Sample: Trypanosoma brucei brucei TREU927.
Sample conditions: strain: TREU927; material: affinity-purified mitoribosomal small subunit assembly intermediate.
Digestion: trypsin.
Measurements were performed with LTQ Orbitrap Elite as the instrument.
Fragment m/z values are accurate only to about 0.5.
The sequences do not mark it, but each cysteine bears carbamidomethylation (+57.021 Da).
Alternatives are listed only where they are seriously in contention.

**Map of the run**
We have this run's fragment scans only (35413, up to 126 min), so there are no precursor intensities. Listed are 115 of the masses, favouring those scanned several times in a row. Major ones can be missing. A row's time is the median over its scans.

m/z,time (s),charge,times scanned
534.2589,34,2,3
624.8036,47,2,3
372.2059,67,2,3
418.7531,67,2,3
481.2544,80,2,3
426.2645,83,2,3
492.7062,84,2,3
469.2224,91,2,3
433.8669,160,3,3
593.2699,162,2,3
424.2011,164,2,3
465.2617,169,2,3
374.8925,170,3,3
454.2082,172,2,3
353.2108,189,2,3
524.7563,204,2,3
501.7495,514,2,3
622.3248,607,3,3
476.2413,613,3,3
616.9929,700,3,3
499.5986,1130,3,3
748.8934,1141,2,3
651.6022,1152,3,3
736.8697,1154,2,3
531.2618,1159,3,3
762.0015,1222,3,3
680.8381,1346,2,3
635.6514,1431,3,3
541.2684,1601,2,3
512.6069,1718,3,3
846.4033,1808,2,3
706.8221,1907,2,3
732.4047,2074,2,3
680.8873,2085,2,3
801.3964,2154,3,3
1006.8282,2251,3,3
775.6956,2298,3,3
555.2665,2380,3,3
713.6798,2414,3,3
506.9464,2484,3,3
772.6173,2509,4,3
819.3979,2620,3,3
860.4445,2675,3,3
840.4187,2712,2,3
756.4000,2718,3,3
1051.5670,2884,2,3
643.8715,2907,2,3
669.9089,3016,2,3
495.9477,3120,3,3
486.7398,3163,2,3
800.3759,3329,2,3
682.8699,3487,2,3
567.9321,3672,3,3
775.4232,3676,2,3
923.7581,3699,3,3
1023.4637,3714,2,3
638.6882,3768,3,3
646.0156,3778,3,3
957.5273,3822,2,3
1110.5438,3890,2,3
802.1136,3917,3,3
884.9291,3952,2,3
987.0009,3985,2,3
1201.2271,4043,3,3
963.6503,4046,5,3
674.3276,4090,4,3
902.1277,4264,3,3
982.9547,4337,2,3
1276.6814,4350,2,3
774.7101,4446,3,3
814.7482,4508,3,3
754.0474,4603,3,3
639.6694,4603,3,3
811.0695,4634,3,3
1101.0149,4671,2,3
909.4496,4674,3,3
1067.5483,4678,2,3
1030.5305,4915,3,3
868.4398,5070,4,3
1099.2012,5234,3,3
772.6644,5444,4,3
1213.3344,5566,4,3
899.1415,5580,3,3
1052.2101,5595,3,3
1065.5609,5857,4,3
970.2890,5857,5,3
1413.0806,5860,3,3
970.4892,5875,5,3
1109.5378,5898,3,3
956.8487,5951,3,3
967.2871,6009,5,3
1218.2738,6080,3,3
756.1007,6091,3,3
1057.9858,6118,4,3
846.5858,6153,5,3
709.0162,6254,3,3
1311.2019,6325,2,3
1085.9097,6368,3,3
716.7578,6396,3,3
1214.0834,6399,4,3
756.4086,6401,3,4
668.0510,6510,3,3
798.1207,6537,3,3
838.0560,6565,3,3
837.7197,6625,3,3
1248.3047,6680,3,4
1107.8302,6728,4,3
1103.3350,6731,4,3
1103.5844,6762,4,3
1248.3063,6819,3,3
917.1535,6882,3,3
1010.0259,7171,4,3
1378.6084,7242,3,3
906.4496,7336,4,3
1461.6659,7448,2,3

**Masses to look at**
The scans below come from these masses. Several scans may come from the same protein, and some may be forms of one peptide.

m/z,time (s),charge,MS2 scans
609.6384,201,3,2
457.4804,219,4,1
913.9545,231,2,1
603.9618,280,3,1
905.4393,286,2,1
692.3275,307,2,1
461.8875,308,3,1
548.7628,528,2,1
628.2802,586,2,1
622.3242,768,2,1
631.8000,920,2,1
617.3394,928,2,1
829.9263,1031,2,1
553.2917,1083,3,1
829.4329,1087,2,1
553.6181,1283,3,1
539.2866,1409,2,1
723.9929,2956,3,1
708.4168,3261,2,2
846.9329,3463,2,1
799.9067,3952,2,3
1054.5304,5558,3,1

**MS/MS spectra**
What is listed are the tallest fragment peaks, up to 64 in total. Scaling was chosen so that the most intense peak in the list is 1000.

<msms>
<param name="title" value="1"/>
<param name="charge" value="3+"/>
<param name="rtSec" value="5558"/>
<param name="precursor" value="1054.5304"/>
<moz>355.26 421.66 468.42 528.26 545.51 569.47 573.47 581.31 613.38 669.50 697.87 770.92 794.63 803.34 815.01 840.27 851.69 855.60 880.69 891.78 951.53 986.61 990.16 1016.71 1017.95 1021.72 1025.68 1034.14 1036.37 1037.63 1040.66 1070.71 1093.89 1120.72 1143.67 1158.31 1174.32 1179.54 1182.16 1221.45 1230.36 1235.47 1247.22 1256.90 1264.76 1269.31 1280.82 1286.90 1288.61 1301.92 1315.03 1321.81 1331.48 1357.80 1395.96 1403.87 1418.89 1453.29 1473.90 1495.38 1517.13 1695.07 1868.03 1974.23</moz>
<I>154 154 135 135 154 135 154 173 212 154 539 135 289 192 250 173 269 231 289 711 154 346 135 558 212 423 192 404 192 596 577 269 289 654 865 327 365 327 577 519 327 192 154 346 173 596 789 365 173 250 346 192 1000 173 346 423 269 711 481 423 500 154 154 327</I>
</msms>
Explained peaks: none
Putative peptide: none found

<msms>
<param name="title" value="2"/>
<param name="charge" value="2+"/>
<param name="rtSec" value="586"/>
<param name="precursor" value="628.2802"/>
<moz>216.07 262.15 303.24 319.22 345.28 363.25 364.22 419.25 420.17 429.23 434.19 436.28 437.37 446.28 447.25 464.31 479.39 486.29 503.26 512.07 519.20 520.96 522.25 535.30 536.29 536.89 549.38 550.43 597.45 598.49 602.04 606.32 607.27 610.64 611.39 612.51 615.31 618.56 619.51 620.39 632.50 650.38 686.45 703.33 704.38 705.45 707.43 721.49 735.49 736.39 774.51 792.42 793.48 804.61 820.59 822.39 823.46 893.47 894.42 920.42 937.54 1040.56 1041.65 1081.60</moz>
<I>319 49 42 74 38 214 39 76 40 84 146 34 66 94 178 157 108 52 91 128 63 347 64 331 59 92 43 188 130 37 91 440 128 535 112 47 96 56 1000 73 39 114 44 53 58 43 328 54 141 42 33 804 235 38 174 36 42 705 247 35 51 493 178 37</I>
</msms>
Explained peaks:
216.07 → b2
262.15 → y2
319.22 → y3
345.28 → b3-H2O
363.25 → b3
364.22 → b3 iso1
434.19 → y4
436.28 → a4
446.28 → b4-H2O
447.25 → b4-NH3
464.31 → b4
503.26 → b5-H2O
520.96 → y10 2+
535.30 → y5
536.29 → y5 iso1
606.32 → y6
607.27 → y6 iso1
619.51 → p-H2O 2+
650.38 → b6
703.33 → b7-H2O
704.38 → b7-NH3
721.49 → b7
735.49 → y7
736.39 → y7 iso1
774.51 → y8-H2O
792.42 → y8
793.48 → y8 iso1
822.39 → b8
893.47 → y9
894.42 → y9 iso1
920.42 → b9-NH3
937.54 → b9
1040.56 → y10
1041.65 → y10 iso1
1081.60 → b11
Putative peptide: TNFTGEATDGSR
Confidence: 0.99
Could also be: none close
Source protein: Uncharacterized protein (Tb08.5H5.480, Q57UJ2)

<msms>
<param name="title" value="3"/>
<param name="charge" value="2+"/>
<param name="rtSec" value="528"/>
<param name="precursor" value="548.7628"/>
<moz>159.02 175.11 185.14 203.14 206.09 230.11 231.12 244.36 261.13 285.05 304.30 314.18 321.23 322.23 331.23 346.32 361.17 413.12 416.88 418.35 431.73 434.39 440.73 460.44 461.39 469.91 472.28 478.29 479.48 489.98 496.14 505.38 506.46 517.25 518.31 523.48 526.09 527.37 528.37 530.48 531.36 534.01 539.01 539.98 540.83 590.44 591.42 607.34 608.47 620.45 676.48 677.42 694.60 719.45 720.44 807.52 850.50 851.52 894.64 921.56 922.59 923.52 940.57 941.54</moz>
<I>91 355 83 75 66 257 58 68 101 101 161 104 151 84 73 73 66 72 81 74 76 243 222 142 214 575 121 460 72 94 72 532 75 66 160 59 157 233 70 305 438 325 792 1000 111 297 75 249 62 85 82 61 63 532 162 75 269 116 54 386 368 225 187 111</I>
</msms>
Explained peaks:
159.02 → b2
175.11 → y1
230.11 → b3
304.30 → y4 2+
314.18 → y2-NH3
331.23 → y2
361.17 → b4
434.39 → y6 2+
469.91 → y7 2+
472.28 → b5-H2O
478.29 → y3
479.48 → y3 iso1
505.38 → y8 2+
539.98 → p-H2O 2+
607.34 → y4
608.47 → y4 iso1
Putative peptide: SAAMEEFRR
Confidence: 0.99
Could also be: none close
Source protein: Uncharacterized protein (Tb08.5H5.480, Q57UJ2)

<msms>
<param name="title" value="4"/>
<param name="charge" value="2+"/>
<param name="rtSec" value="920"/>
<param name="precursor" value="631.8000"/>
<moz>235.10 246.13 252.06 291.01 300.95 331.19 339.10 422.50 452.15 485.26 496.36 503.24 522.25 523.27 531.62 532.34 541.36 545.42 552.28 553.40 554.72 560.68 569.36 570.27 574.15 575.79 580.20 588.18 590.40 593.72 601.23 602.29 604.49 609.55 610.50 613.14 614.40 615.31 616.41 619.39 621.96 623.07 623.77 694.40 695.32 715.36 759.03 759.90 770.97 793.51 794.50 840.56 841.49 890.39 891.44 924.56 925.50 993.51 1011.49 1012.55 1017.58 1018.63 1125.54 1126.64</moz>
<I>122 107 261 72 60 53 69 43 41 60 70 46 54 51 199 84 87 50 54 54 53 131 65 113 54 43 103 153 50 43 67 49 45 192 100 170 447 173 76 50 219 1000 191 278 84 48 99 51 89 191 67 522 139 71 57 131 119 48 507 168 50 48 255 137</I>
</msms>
Explained peaks:
235.10 → b2-NH3
246.13 → y2
252.06 → b2
339.10 → b3
452.15 → b4-H2O
522.25 → y4
552.28 → b5-NH3
569.36 → b5
623.07 → p-H2O 2+
694.40 → y6
695.32 → y6 iso1
793.51 → y7
794.50 → y7 iso1
924.56 → y8
993.51 → y9-H2O
1011.49 → y9
1012.55 → y9 iso1
1017.58 → b9
1125.54 → y10
1126.64 → y10 iso1
Putative peptide: HNSMVATFEAR
Confidence: 0.99
Could also be: none close
Source protein: Uncharacterized protein (Tb05.30F7.360, Q57VF7)

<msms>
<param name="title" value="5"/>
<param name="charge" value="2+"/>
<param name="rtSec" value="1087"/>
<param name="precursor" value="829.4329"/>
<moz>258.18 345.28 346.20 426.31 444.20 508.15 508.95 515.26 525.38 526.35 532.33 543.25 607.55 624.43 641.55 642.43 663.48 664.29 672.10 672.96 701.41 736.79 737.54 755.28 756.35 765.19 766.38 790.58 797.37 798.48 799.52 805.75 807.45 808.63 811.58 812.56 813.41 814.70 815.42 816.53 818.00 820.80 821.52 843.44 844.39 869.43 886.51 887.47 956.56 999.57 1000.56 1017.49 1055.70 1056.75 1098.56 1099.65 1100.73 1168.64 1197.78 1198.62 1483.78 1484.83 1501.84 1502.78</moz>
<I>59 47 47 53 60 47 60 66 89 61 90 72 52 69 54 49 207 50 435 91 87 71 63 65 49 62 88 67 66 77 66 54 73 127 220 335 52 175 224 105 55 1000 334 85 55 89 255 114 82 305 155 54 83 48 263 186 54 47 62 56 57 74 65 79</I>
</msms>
Explained peaks:
426.31 → b4-H2O
444.20 → b4
508.95 → y9 2+
525.38 → b5-H2O
532.33 → y4
543.25 → b5
624.43 → b6-H2O
672.10 → y12 2+
701.41 → y6-NH3
755.28 → b7
798.48 → a8
808.63 → b8-H2O
815.42 → y7-NH3
816.53 → y7-NH3 iso1
820.80 → p-H2O 2+
886.51 → y8-NH3
887.47 → y8-NH3 iso1
999.57 → y9-NH3
1000.56 → y9-NH3 iso1
1098.56 → y10-NH3 or a11
1197.78 → y11-NH3
1198.62 → y11-NH3 iso1
1483.78 → b14
Putative peptide: SVEQVVLANGESNRR
Confidence: 0.99
Could also be: none close
Source protein: Uncharacterized protein (Tb08.5H5.480, Q57UJ2)

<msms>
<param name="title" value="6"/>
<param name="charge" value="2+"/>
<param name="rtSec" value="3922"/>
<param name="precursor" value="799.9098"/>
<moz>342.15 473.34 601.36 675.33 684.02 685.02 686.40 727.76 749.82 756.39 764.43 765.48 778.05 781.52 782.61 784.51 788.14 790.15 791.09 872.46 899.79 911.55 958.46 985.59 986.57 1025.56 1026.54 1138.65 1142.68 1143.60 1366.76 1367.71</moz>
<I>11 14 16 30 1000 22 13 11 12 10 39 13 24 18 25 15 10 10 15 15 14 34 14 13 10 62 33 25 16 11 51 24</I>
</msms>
Explained peaks:
473.34 → y4
601.36 → y5
684.02 → y11 2+
764.43 → y6
765.48 → y6 iso1
911.55 → y7
1025.56 → y8
1026.54 → y8 iso1
1138.65 → y9
1366.76 → y11
1367.71 → y11 iso1
Putative peptide: TMPMLNFYQNVLK
Confidence: 0.99
Could also be: none close
Source protein: Uncharacterized protein (Tb08.5H5.480, Q57UJ2)

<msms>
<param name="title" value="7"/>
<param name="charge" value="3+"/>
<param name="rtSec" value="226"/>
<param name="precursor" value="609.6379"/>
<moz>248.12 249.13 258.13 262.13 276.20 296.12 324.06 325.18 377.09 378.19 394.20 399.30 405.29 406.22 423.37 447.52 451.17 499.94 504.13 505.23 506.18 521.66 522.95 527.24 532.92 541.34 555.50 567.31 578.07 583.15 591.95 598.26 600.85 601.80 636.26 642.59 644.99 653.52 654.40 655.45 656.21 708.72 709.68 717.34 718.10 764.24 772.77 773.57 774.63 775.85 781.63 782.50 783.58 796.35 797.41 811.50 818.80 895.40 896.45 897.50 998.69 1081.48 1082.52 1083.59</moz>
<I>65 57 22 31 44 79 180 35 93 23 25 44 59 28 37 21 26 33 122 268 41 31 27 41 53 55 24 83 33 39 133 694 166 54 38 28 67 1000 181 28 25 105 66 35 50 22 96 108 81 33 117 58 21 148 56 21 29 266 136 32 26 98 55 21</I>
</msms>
Explained peaks:
248.12 → b2-H2O
262.13 → y2
377.09 → b3-NH3
378.19 → b3-NH3 iso1
394.20 → b3
399.30 → y3
499.94 → y8 2+
504.13 → b4-H2O
505.23 → b4-NH3
506.18 → b4-NH3 iso1
527.24 → y4
567.31 → y14 3+
653.52 → y11 2+
717.34 → y12 2+
781.63 → y13 2+
Putative peptide: QHQQPPLSQQQQHSR
Confidence: 0.99
Could also be: none close
Source protein: Uncharacterized protein (Tb08.5H5.480, Q57UJ2)

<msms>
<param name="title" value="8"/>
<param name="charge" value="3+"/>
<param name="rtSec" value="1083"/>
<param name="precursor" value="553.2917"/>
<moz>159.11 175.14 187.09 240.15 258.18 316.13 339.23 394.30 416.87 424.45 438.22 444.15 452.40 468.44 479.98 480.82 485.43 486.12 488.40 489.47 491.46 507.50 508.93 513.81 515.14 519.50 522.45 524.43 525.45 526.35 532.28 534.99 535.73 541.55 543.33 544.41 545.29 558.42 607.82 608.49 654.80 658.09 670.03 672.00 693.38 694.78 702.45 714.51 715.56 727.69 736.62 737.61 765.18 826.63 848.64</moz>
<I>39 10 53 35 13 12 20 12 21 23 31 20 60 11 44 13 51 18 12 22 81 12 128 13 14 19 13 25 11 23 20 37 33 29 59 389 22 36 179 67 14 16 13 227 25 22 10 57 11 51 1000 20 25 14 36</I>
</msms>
The same neutral mass as scan 5, at another charge and at about the same time. The peaks in common include that scan's b4, b5, y4, y9 2+ and y12 2+.
Explained peaks:
159.11 → a2
187.09 → b2
416.87 → y7 2+
444.15 → b4
452.40 → y8 2+
491.46 → y13 3+
508.93 → y9 2+
526.35 → b5-NH3
532.28 → y4
543.33 → b5
558.42 → y10 2+
672.00 → y12 2+
736.62 → y13 2+
Putative peptide: SVEQVVLANGESNRR
Confidence: 0.99
Could also be: none close
Source protein: Uncharacterized protein (Tb08.5H5.480, Q57UJ2)

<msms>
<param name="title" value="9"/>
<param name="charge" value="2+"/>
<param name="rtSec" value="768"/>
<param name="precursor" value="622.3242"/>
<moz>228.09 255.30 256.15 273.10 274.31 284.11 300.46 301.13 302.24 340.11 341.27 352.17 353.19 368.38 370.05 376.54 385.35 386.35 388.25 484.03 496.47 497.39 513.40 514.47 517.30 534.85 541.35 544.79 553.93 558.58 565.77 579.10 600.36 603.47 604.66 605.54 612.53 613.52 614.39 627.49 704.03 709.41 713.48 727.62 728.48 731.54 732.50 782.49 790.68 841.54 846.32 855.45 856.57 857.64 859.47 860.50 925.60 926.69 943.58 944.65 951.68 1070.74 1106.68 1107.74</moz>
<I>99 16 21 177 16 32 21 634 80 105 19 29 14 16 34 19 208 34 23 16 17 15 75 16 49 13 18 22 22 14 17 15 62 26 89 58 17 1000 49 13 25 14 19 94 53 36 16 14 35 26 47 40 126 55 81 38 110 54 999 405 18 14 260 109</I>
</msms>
Explained peaks:
273.10 → a2
301.13 → b2
385.35 → y3
386.35 → y3 iso1
388.25 → b3
513.40 → y4
514.47 → y4 iso1
517.30 → b4
553.93 → y9 2+
600.36 → b5-H2O
613.52 → p-H2O 2+
727.62 → y6
728.48 → y6 iso1
731.54 → b6
732.50 → b6 iso1
841.54 → b7-H2O
856.57 → y7
857.64 → y7 iso1
859.47 → b7
860.50 → b7 iso1
925.60 → y8-H2O
926.69 → y8-H2O iso1
943.58 → y8
944.65 → y8 iso1
1106.68 → y9
1107.74 → y9 iso1
Putative peptide: HYSETIQPLR
Confidence: 0.99
Could also be: none close
Source protein: Uncharacterized protein (Tb08.5H5.480, Q57UJ2)

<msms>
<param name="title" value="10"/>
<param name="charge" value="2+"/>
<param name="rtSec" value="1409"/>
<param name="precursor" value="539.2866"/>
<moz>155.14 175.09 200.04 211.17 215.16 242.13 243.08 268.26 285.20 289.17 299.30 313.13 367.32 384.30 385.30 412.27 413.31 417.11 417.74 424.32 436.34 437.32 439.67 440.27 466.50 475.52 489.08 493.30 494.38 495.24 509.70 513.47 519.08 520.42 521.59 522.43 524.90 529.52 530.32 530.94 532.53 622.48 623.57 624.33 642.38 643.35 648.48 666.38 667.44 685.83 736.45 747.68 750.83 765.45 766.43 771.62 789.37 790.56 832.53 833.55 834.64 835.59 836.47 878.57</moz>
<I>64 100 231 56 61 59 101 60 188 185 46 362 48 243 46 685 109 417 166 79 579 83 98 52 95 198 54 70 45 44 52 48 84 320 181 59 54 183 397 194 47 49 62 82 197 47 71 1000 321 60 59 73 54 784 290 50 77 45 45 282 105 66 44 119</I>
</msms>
Explained peaks:
175.09 → y1
200.04 → b3
285.20 → a4
289.17 → y2
313.13 → b4
384.30 → a5
412.27 → b5
413.31 → b5 iso1
436.34 → y3
437.32 → y3 iso1
439.67 → y7 2+
475.52 → y8 2+
530.32 → p-H2O 2+
624.33 → b7-H2O
642.38 → b7
643.35 → b7 iso1
666.38 → y5
667.44 → y5 iso1
765.45 → y6
766.43 → y6 iso1
789.37 → b8
790.56 → b8 iso1
878.57 → y7
Putative peptide: GAALVETFNR
Confidence: 0.99
Could also be: none close
Source protein: Uncharacterized protein (Tb08.5H5.480, Q57UJ2)

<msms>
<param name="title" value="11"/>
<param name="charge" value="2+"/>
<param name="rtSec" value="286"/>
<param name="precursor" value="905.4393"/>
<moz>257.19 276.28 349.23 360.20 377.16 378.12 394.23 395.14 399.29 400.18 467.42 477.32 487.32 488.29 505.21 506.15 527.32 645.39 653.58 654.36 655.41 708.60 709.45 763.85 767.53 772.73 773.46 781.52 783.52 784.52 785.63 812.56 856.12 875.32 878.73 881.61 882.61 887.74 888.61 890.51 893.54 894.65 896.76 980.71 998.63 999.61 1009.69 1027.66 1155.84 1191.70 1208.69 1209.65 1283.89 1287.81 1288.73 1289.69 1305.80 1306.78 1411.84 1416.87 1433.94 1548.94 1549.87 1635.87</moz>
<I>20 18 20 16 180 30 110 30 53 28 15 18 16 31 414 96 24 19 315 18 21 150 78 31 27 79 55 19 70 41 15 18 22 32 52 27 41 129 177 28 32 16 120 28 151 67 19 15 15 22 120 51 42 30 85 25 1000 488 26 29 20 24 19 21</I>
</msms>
Relative to scan 7, this peptide measures about 17.03 Da lighter. Recurring here: scan 7's y3, y4 and y11 2+. Shifted by that mass: that scan's b3 to 377.16.
Explained peaks:
349.23 → a3
360.20 → b3-NH3
377.16 → b3
378.12 → b3 iso1
399.29 → y3
487.32 → b4-H2O
488.29 → b4-NH3
505.21 → b4
506.15 → b4 iso1
527.32 → y4
653.58 → y11 2+
655.41 → y5
708.60 → y12-H2O 2+
783.52 → y6
812.56 → b7
881.61 → b8-H2O
882.61 → b8-NH3
893.54 → y7-H2O
896.76 → p-H2O 2+
980.71 → y8-H2O
998.63 → y8
1027.66 → b9
1191.70 → y10-NH3
1208.69 → y10
1209.65 → y10 iso1
1283.89 → b11
1287.81 → y11-H2O
1288.73 → y11-NH3
1289.69 → y11-NH3 iso1
1305.80 → y11
1306.78 → y11 iso1
1411.84 → b12
1416.87 → y12-NH3
1433.94 → y12
1548.94 → b13
1549.87 → b13 iso1
1635.87 → b14
Putative peptide: [-17.0265]-QHQQPPLSQQQQHSR
Confidence: 0.99
Could also be: none close
Source protein: Uncharacterized protein (Tb08.5H5.480, Q57UJ2)

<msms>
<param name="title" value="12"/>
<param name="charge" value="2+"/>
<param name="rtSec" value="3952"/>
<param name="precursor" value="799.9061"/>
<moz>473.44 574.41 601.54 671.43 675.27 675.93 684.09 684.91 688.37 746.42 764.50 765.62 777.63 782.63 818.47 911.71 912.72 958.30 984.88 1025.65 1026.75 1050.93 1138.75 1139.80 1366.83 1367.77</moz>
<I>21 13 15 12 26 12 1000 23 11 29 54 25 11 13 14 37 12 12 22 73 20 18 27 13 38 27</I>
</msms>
The same precursor as scan 6. The peaks in common include scan 6's y4, y5, y6, y7, y8, y9, y11 and y11 2+.
Explained peaks:
473.44 → y4
574.41 → b5
601.54 → y5
671.43 → b6-NH3
684.09 → y11 2+
764.50 → y6
765.62 → y6 iso1
818.47 → b7-NH3
911.71 → y7
912.72 → y7 iso1
1025.65 → y8
1026.75 → y8 iso1
1138.75 → y9
1139.80 → y9 iso1
1366.83 → y11
1367.77 → y11 iso1
Putative peptide: TMPMLNFYQNVLK
Confidence: 0.99
Could also be: none close
Source protein: Uncharacterized protein (Tb08.5H5.480, Q57UJ2)

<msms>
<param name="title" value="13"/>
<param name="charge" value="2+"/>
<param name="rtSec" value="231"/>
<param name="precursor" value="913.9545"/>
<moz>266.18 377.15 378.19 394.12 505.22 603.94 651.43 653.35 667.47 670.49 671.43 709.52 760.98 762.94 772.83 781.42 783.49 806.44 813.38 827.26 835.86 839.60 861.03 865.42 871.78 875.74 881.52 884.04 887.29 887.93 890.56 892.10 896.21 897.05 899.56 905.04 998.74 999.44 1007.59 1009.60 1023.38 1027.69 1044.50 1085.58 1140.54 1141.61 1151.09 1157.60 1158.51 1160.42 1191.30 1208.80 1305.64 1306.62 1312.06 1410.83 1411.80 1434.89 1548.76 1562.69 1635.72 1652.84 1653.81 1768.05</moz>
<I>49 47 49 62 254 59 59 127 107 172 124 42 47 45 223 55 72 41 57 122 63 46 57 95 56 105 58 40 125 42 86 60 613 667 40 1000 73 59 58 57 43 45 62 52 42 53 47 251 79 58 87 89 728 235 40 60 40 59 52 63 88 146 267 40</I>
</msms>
The same neutral mass as scan 7, at another charge and at about the same time. Shared peaks include scan 7's b3, y11 2+ and y13 2+.
Explained peaks:
266.18 → b2
377.15 → b3-NH3
394.12 → b3
505.22 → b4-NH3
653.35 → y11 2+
781.42 → y13 2+
783.49 → y6
827.26 → b14 2+
899.56 → b8-NH3
905.04 → p-H2O 2+
998.74 → y8
1027.69 → b9-NH3
1044.50 → b9
1208.80 → y10
1305.64 → y11
1306.62 → y11 iso1
1410.83 → b12-H2O
1548.76 → b13-NH3
1635.72 → b14-NH3
1652.84 → b14
Putative peptide: QHQQPPLSQQQQHSR
Confidence: 0.99
Could also be: none close
Source protein: Uncharacterized protein (Tb08.5H5.480, Q57UJ2)

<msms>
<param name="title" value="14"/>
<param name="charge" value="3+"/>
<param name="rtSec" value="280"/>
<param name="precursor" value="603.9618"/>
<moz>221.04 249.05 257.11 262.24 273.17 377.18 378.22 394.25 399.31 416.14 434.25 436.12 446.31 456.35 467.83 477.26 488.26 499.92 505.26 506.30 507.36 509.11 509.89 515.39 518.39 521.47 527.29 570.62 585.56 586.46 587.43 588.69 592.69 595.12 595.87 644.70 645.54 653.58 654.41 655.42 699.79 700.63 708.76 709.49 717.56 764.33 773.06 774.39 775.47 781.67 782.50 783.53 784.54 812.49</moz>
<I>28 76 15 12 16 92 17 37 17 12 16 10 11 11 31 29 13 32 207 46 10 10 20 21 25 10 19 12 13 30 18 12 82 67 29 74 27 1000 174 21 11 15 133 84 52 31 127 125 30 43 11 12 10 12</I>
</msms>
The same neutral mass as scan 11, in a different charge state and at about the same time. Shared peaks include scan 11's b3, b4 and y11 2+.
Explained peaks:
221.04 → a2
249.05 → b2
377.18 → b3
378.22 → b3 iso1
477.26 → a4
499.92 → y8 2+
505.26 → b4
506.30 → b4 iso1
653.58 → y11 2+
708.76 → y12-H2O 2+ or y12-NH3 2+
717.56 → y12 2+
781.67 → y13 2+
Putative peptide: [-17.0265]-QHQQPPLSQQQQHSR
Confidence: 0.99
Could also be: none close
Source protein: Uncharacterized protein (Tb08.5H5.480, Q57UJ2)

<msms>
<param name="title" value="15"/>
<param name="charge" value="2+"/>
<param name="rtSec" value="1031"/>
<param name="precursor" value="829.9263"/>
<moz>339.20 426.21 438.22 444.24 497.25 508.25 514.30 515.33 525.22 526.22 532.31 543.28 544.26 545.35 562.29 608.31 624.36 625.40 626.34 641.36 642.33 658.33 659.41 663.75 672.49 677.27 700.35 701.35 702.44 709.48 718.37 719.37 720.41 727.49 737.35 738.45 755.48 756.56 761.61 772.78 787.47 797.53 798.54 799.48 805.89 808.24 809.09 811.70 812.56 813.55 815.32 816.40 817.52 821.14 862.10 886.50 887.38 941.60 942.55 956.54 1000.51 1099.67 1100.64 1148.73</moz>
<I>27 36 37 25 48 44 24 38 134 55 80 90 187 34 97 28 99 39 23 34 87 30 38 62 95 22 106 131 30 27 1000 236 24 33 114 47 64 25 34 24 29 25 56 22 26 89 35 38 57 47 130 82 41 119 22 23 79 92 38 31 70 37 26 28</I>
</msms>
Compared with scan 8, the neutral mass is about 0.98 Da heavier. Shared peaks include that scan's b4, b5, y4 and y12 2+.
Explained peaks:
426.21 → b4-H2O
444.24 → b4
514.30 → y4-H2O
525.22 → b5-H2O
532.31 → y4
543.28 → b5
624.36 → b6-H2O
642.33 → b6
672.49 → y12 2+
700.35 → y6-H2O
701.35 → y6-NH3
702.44 → y6-NH3 iso1
718.37 → y6
719.37 → y6 iso1
727.49 → a7
737.35 → b7-H2O or y13 2+
755.48 → b7
756.56 → b7 iso1
815.32 → y7-H2O
821.14 → p-H2O 2+
886.50 → y8-H2O
887.38 → y8-NH3
941.60 → b9
942.55 → b9 iso1
1000.51 → y9-NH3
Putative peptide: SVEQVVLAN[+0.9840]GESNRR
Confidence: 0.99
Could also be: none close
Source protein: Uncharacterized protein (Tb08.5H5.480, Q57UJ2)

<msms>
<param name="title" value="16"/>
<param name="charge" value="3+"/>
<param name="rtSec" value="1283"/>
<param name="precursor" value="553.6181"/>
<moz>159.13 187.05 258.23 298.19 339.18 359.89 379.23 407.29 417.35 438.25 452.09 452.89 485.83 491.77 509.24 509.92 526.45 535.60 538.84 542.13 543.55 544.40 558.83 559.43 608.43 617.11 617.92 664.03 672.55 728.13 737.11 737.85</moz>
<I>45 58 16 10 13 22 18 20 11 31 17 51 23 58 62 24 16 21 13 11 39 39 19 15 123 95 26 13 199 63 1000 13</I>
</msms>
Compared with scan 8, this peptide measures about 0.98 Da heavier. Shared peaks include scan 8's b2, y8 2+, y9 2+ and y13 2+.
Explained peaks:
159.13 → a2
187.05 → b2
359.89 → y6 2+
452.89 → y8 2+
509.24 → y9 2+
608.43 → y11 2+
672.55 → y12 2+
737.11 → y13 2+
Putative peptide: SVEQVVLAN[+0.9840]GESNRR
Confidence: 0.80
Could also be: SVEQVVLANGESN[+0.9840]RR [0.10]
The site of the modification is ambiguous.
Source protein: Uncharacterized protein (Tb08.5H5.480, Q57UJ2)

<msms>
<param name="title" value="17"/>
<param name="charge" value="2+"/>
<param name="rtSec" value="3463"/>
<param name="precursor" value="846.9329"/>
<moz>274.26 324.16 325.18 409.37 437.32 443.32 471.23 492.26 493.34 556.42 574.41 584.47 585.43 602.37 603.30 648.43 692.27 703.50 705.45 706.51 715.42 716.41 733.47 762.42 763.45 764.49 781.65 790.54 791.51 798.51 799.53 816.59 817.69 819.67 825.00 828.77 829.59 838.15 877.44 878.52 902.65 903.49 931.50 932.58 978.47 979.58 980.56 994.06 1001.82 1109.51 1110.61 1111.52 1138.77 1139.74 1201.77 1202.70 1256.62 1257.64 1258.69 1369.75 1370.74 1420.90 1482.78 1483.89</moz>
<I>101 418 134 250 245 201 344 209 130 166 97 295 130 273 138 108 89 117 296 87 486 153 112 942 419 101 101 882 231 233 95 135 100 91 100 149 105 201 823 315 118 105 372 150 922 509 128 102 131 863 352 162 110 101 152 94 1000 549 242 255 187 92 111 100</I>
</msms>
Explained peaks: none
Putative peptide: not identified

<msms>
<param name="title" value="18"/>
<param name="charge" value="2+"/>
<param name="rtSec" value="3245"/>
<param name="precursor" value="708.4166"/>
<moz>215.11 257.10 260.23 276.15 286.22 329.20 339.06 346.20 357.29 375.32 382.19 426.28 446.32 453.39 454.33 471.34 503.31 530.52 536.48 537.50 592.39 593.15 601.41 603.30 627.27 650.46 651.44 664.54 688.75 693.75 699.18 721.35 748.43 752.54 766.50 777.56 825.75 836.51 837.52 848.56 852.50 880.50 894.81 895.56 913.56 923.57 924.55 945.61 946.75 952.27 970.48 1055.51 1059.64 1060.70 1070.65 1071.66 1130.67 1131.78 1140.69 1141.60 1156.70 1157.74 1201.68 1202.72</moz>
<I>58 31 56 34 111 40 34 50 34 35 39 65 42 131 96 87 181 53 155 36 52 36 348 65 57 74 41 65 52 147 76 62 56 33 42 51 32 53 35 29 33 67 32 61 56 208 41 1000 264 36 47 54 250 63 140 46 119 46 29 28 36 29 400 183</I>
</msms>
Explained peaks:
215.11 → b2
260.23 → y2
286.22 → b3
329.20 → a4
357.29 → b4
453.39 → b5-H2O
471.34 → b5
536.48 → y4
537.50 → y4 iso1
601.41 → y11 2+
664.54 → y5
752.54 → b8
777.56 → y6
848.56 → y7
852.50 → a9
880.50 → b9
945.61 → y8
946.75 → y8 iso1
1059.64 → y9
1060.70 → y9 iso1
1130.67 → y10
1131.78 → y10 iso1
1156.70 → b11
1157.74 → b11 iso1
1201.68 → y11
1202.72 → y11 iso1
Putative peptide: TIAANPALQYLLK
Confidence: 0.99
Could also be: none close
Source protein: Uncharacterized protein (Tb08.5H5.480, Q57UJ2)

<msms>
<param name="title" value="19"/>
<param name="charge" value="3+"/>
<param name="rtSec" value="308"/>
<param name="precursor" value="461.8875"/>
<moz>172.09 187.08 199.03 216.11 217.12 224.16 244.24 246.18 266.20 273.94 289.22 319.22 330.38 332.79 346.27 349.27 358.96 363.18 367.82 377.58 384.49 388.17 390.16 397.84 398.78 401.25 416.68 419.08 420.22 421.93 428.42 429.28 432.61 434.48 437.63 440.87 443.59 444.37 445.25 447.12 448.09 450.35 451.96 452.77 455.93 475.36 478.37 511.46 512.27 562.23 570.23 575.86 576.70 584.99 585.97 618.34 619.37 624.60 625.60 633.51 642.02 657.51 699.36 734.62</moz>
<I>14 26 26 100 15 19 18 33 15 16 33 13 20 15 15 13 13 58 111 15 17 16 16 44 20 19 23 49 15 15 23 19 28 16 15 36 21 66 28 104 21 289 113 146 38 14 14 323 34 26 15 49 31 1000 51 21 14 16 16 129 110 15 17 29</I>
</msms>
Against scan 2, this peptide measures about 128.09 Da heavier. Recurring here: that scan's b2 and b3. Shifted by that mass, divided by the ion's charge: scan 2's y4 to 562.23 (y5 here), y10 2+ to 584.99 (y11 2+ here).
Explained peaks:
216.11 → b2
363.18 → b3
367.82 → y7 2+
447.12 → y4 or b4-NH3
451.96 → y9-H2O 2+
511.46 → y10 2+
562.23 → y5
584.99 → y11 2+
642.02 → y12 2+
Putative peptide: TNFTGEATDGSRK
Confidence: 0.99
Could also be: none close
Source protein: Uncharacterized protein (Tb08.5H5.480, Q57UJ2)

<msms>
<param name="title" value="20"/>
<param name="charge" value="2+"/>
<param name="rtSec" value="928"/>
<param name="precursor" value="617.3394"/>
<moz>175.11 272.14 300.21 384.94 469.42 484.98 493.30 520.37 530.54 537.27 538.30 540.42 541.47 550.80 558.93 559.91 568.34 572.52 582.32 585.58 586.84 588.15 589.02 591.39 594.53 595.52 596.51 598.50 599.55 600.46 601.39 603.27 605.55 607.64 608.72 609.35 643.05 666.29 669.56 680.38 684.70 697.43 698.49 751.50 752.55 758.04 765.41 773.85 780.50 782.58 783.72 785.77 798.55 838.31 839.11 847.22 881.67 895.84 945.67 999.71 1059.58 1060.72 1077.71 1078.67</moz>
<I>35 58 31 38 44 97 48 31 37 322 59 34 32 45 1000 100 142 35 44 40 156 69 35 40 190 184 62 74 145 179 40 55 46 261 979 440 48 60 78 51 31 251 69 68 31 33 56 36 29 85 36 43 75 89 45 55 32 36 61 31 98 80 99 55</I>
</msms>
Compared with scan 10, this peptide measures about 156.11 Da heavier. Recurring here: that scan's y1, y5 and y6. Shifted by that mass: that scan's b4 to 469.42 (b5 here), b5 to 568.34 (b6 here), b7 to 798.55 (b8 here), b8 to 945.67 (b9 here).
Explained peaks:
175.11 → y1
272.14 → y2-NH3
469.42 → b5
520.37 → y4-NH3
537.27 → y4
538.30 → y4 iso1
540.42 → a6
568.34 → b6
608.72 → p-H2O 2+
666.29 → y5
680.38 → b7-NH3
697.43 → b7
698.49 → b7 iso1
765.41 → y6
780.50 → b8-H2O
798.55 → b8
945.67 → b9
1059.58 → b10
1060.72 → b10 iso1
1077.71 → y10
1078.67 → y10 iso1
Putative peptide: RGAALVETFNR
Confidence: 0.99
Could also be: none close
Source protein: Uncharacterized protein (Tb08.5H5.480, Q57UJ2)

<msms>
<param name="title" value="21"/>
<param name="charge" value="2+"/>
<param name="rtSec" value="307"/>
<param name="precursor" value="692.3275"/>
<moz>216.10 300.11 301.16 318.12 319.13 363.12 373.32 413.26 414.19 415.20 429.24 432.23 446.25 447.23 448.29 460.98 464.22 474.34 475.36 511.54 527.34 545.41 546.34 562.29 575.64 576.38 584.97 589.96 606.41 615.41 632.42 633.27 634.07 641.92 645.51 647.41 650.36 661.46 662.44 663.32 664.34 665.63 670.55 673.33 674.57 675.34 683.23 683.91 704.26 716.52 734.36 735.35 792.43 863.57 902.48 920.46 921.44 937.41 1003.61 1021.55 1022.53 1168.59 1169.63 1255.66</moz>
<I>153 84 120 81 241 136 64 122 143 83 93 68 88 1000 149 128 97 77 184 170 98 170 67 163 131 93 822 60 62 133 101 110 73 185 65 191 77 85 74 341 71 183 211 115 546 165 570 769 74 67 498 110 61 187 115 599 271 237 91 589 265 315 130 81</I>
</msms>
Same neutral mass as scan 19, in a different charge state and at about the same time. Recurring here: that scan's b2, b3, y5, y10 2+, y11 2+ and y12 2+.
Explained peaks:
216.10 → b2
363.12 → b3
373.32 → y3-NH3
429.24 → y4-H2O
432.23 → y8 2+
446.25 → b4-H2O
447.23 → y4
448.29 → y4 iso1
460.98 → y9 2+
464.22 → b4
511.54 → y10 2+
562.29 → y5
584.97 → y11 2+
633.27 → b6-NH3
641.92 → y12 2+
650.36 → b6
663.32 → y6
664.34 → y6 iso1
683.23 → p-H2O 2+
704.26 → b7-NH3
716.52 → y7-H2O
734.36 → y7
735.35 → y7 iso1
863.57 → y8
902.48 → y9-H2O
920.46 → y9
921.44 → y9 iso1
937.41 → b9
1021.55 → y10
1022.53 → y10 iso1
1168.59 → y11
1169.63 → y11 iso1
Putative peptide: TNFTGEATDGSRK
Confidence: 0.99
Could also be: none close
Source protein: Uncharacterized protein (Tb08.5H5.480, Q57UJ2)

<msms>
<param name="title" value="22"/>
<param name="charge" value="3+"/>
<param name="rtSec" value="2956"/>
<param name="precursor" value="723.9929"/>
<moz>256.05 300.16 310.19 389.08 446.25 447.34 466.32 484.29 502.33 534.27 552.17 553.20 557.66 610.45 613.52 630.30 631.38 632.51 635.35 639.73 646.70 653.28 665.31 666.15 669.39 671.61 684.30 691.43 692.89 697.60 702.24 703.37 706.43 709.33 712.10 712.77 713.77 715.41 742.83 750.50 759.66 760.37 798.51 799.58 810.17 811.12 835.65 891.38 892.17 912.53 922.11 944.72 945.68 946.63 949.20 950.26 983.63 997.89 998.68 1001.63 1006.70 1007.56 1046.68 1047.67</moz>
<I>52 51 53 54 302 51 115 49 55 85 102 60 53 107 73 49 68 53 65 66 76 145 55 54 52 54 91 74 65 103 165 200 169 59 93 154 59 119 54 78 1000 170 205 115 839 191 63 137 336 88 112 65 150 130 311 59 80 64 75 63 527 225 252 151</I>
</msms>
Explained peaks:
256.05 → b3-H2O
310.19 → y2
389.08 → b4
552.17 → b5
653.28 → b6
669.39 → y5
759.66 → y13 2+
810.17 → y14 2+
891.38 → y15 2+
912.53 → y8
922.11 → b17-H2O 2+
949.20 → y16 2+
1006.70 → y17 2+
Putative peptide: GTDDYTPEEHLTAAVMEYK
Confidence: 0.99
Could also be: none close
Source protein: Uncharacterized protein (Tb05.30F7.360, Q57VF7)

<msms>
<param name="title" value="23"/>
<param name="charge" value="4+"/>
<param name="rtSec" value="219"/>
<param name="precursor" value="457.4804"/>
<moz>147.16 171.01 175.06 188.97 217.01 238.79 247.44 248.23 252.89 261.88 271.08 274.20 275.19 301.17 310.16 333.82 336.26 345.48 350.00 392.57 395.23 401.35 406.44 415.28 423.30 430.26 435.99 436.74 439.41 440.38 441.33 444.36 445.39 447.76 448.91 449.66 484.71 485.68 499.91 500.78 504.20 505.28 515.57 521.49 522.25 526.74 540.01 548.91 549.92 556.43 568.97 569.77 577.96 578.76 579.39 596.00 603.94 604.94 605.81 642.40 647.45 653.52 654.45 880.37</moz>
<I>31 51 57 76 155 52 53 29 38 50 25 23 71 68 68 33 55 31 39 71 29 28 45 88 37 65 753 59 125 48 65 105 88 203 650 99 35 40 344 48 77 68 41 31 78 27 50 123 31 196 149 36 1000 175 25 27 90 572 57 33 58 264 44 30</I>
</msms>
Compared with scan 14, this peptide measures about 17.03 Da heavier. Shared peaks include that scan's y8 2+ and y11 2+. Shifted by that mass: that scan's b4 to 522.25.
Explained peaks:
175.06 → y1
415.28 → b7 2+
435.99 → y11 3+
449.66 → b8-H2O 2+
499.91 → y8 2+
504.20 → b4-H2O
522.25 → b4
556.43 → y9 2+
577.96 → b10-H2O 2+
604.94 → y10 2+
653.52 → y11 2+
Putative peptide: QHQQPPLSQQQQHSR
Confidence: 0.99
Could also be: none close
Source protein: Uncharacterized protein (Tb08.5H5.480, Q57UJ2)

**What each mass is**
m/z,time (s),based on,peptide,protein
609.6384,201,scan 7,QHQQPPLSQQQQHSR,Tb08.5H5.480
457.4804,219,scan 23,QHQQPPLSQQQQHSR,Tb08.5H5.480
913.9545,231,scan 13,QHQQPPLSQQQQHSR,Tb08.5H5.480
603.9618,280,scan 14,[-17.0265]-QHQQPPLSQQQQHSR,Tb08.5H5.480
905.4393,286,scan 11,[-17.0265]-QHQQPPLSQQQQHSR,Tb08.5H5.480
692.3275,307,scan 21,TNFTGEATDGSRK,Tb08.5H5.480
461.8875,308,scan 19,TNFTGEATDGSRK,Tb08.5H5.480
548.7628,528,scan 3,SAAMEEFRR,Tb08.5H5.480
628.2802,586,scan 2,TNFTGEATDGSR,Tb08.5H5.480
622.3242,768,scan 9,HYSETIQPLR,Tb08.5H5.480
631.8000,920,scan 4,HNSMVATFEAR,Tb05.30F7.360
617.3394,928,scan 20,RGAALVETFNR,Tb08.5H5.480
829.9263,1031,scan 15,SVEQVVLAN[+0.9840]GESNRR,Tb08.5H5.480
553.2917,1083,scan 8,SVEQVVLANGESNRR,Tb08.5H5.480
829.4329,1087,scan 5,SVEQVVLANGESNRR,Tb08.5H5.480
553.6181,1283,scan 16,SVEQVVLAN[+0.9840]GESNRR (site uncertain),Tb08.5H5.480
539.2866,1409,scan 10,GAALVETFNR,Tb08.5H5.480
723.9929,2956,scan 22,GTDDYTPEEHLTAAVMEYK,Tb05.30F7.360
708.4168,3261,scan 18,TIAANPALQYLLK,Tb08.5H5.480
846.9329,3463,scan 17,unknown,-
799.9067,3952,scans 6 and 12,TMPMLNFYQNVLK,Tb08.5H5.480
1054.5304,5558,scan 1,unknown,-

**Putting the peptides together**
- Scans 2, 3, 5, 6, 7, 8, 9, 10, 11, 12, 13, 14, 15, 16, 18, 19, 20, 21 and 23: 10 peptides of Uncharacterized protein (Tb08.5H5.480, Q57UJ2). These scans cover residues 1576-1588, 1591-1601, 1606-1628, 1647-1655, 1669-1683, 1705-1717 and 1721-1735 of its 1788 residues.
- Scans 4 and 22: 2 peptides of Uncharacterized protein (Tb05.30F7.360, Q57VF7). These scans cover residues 9-27 and 123-133 of its 151 residues.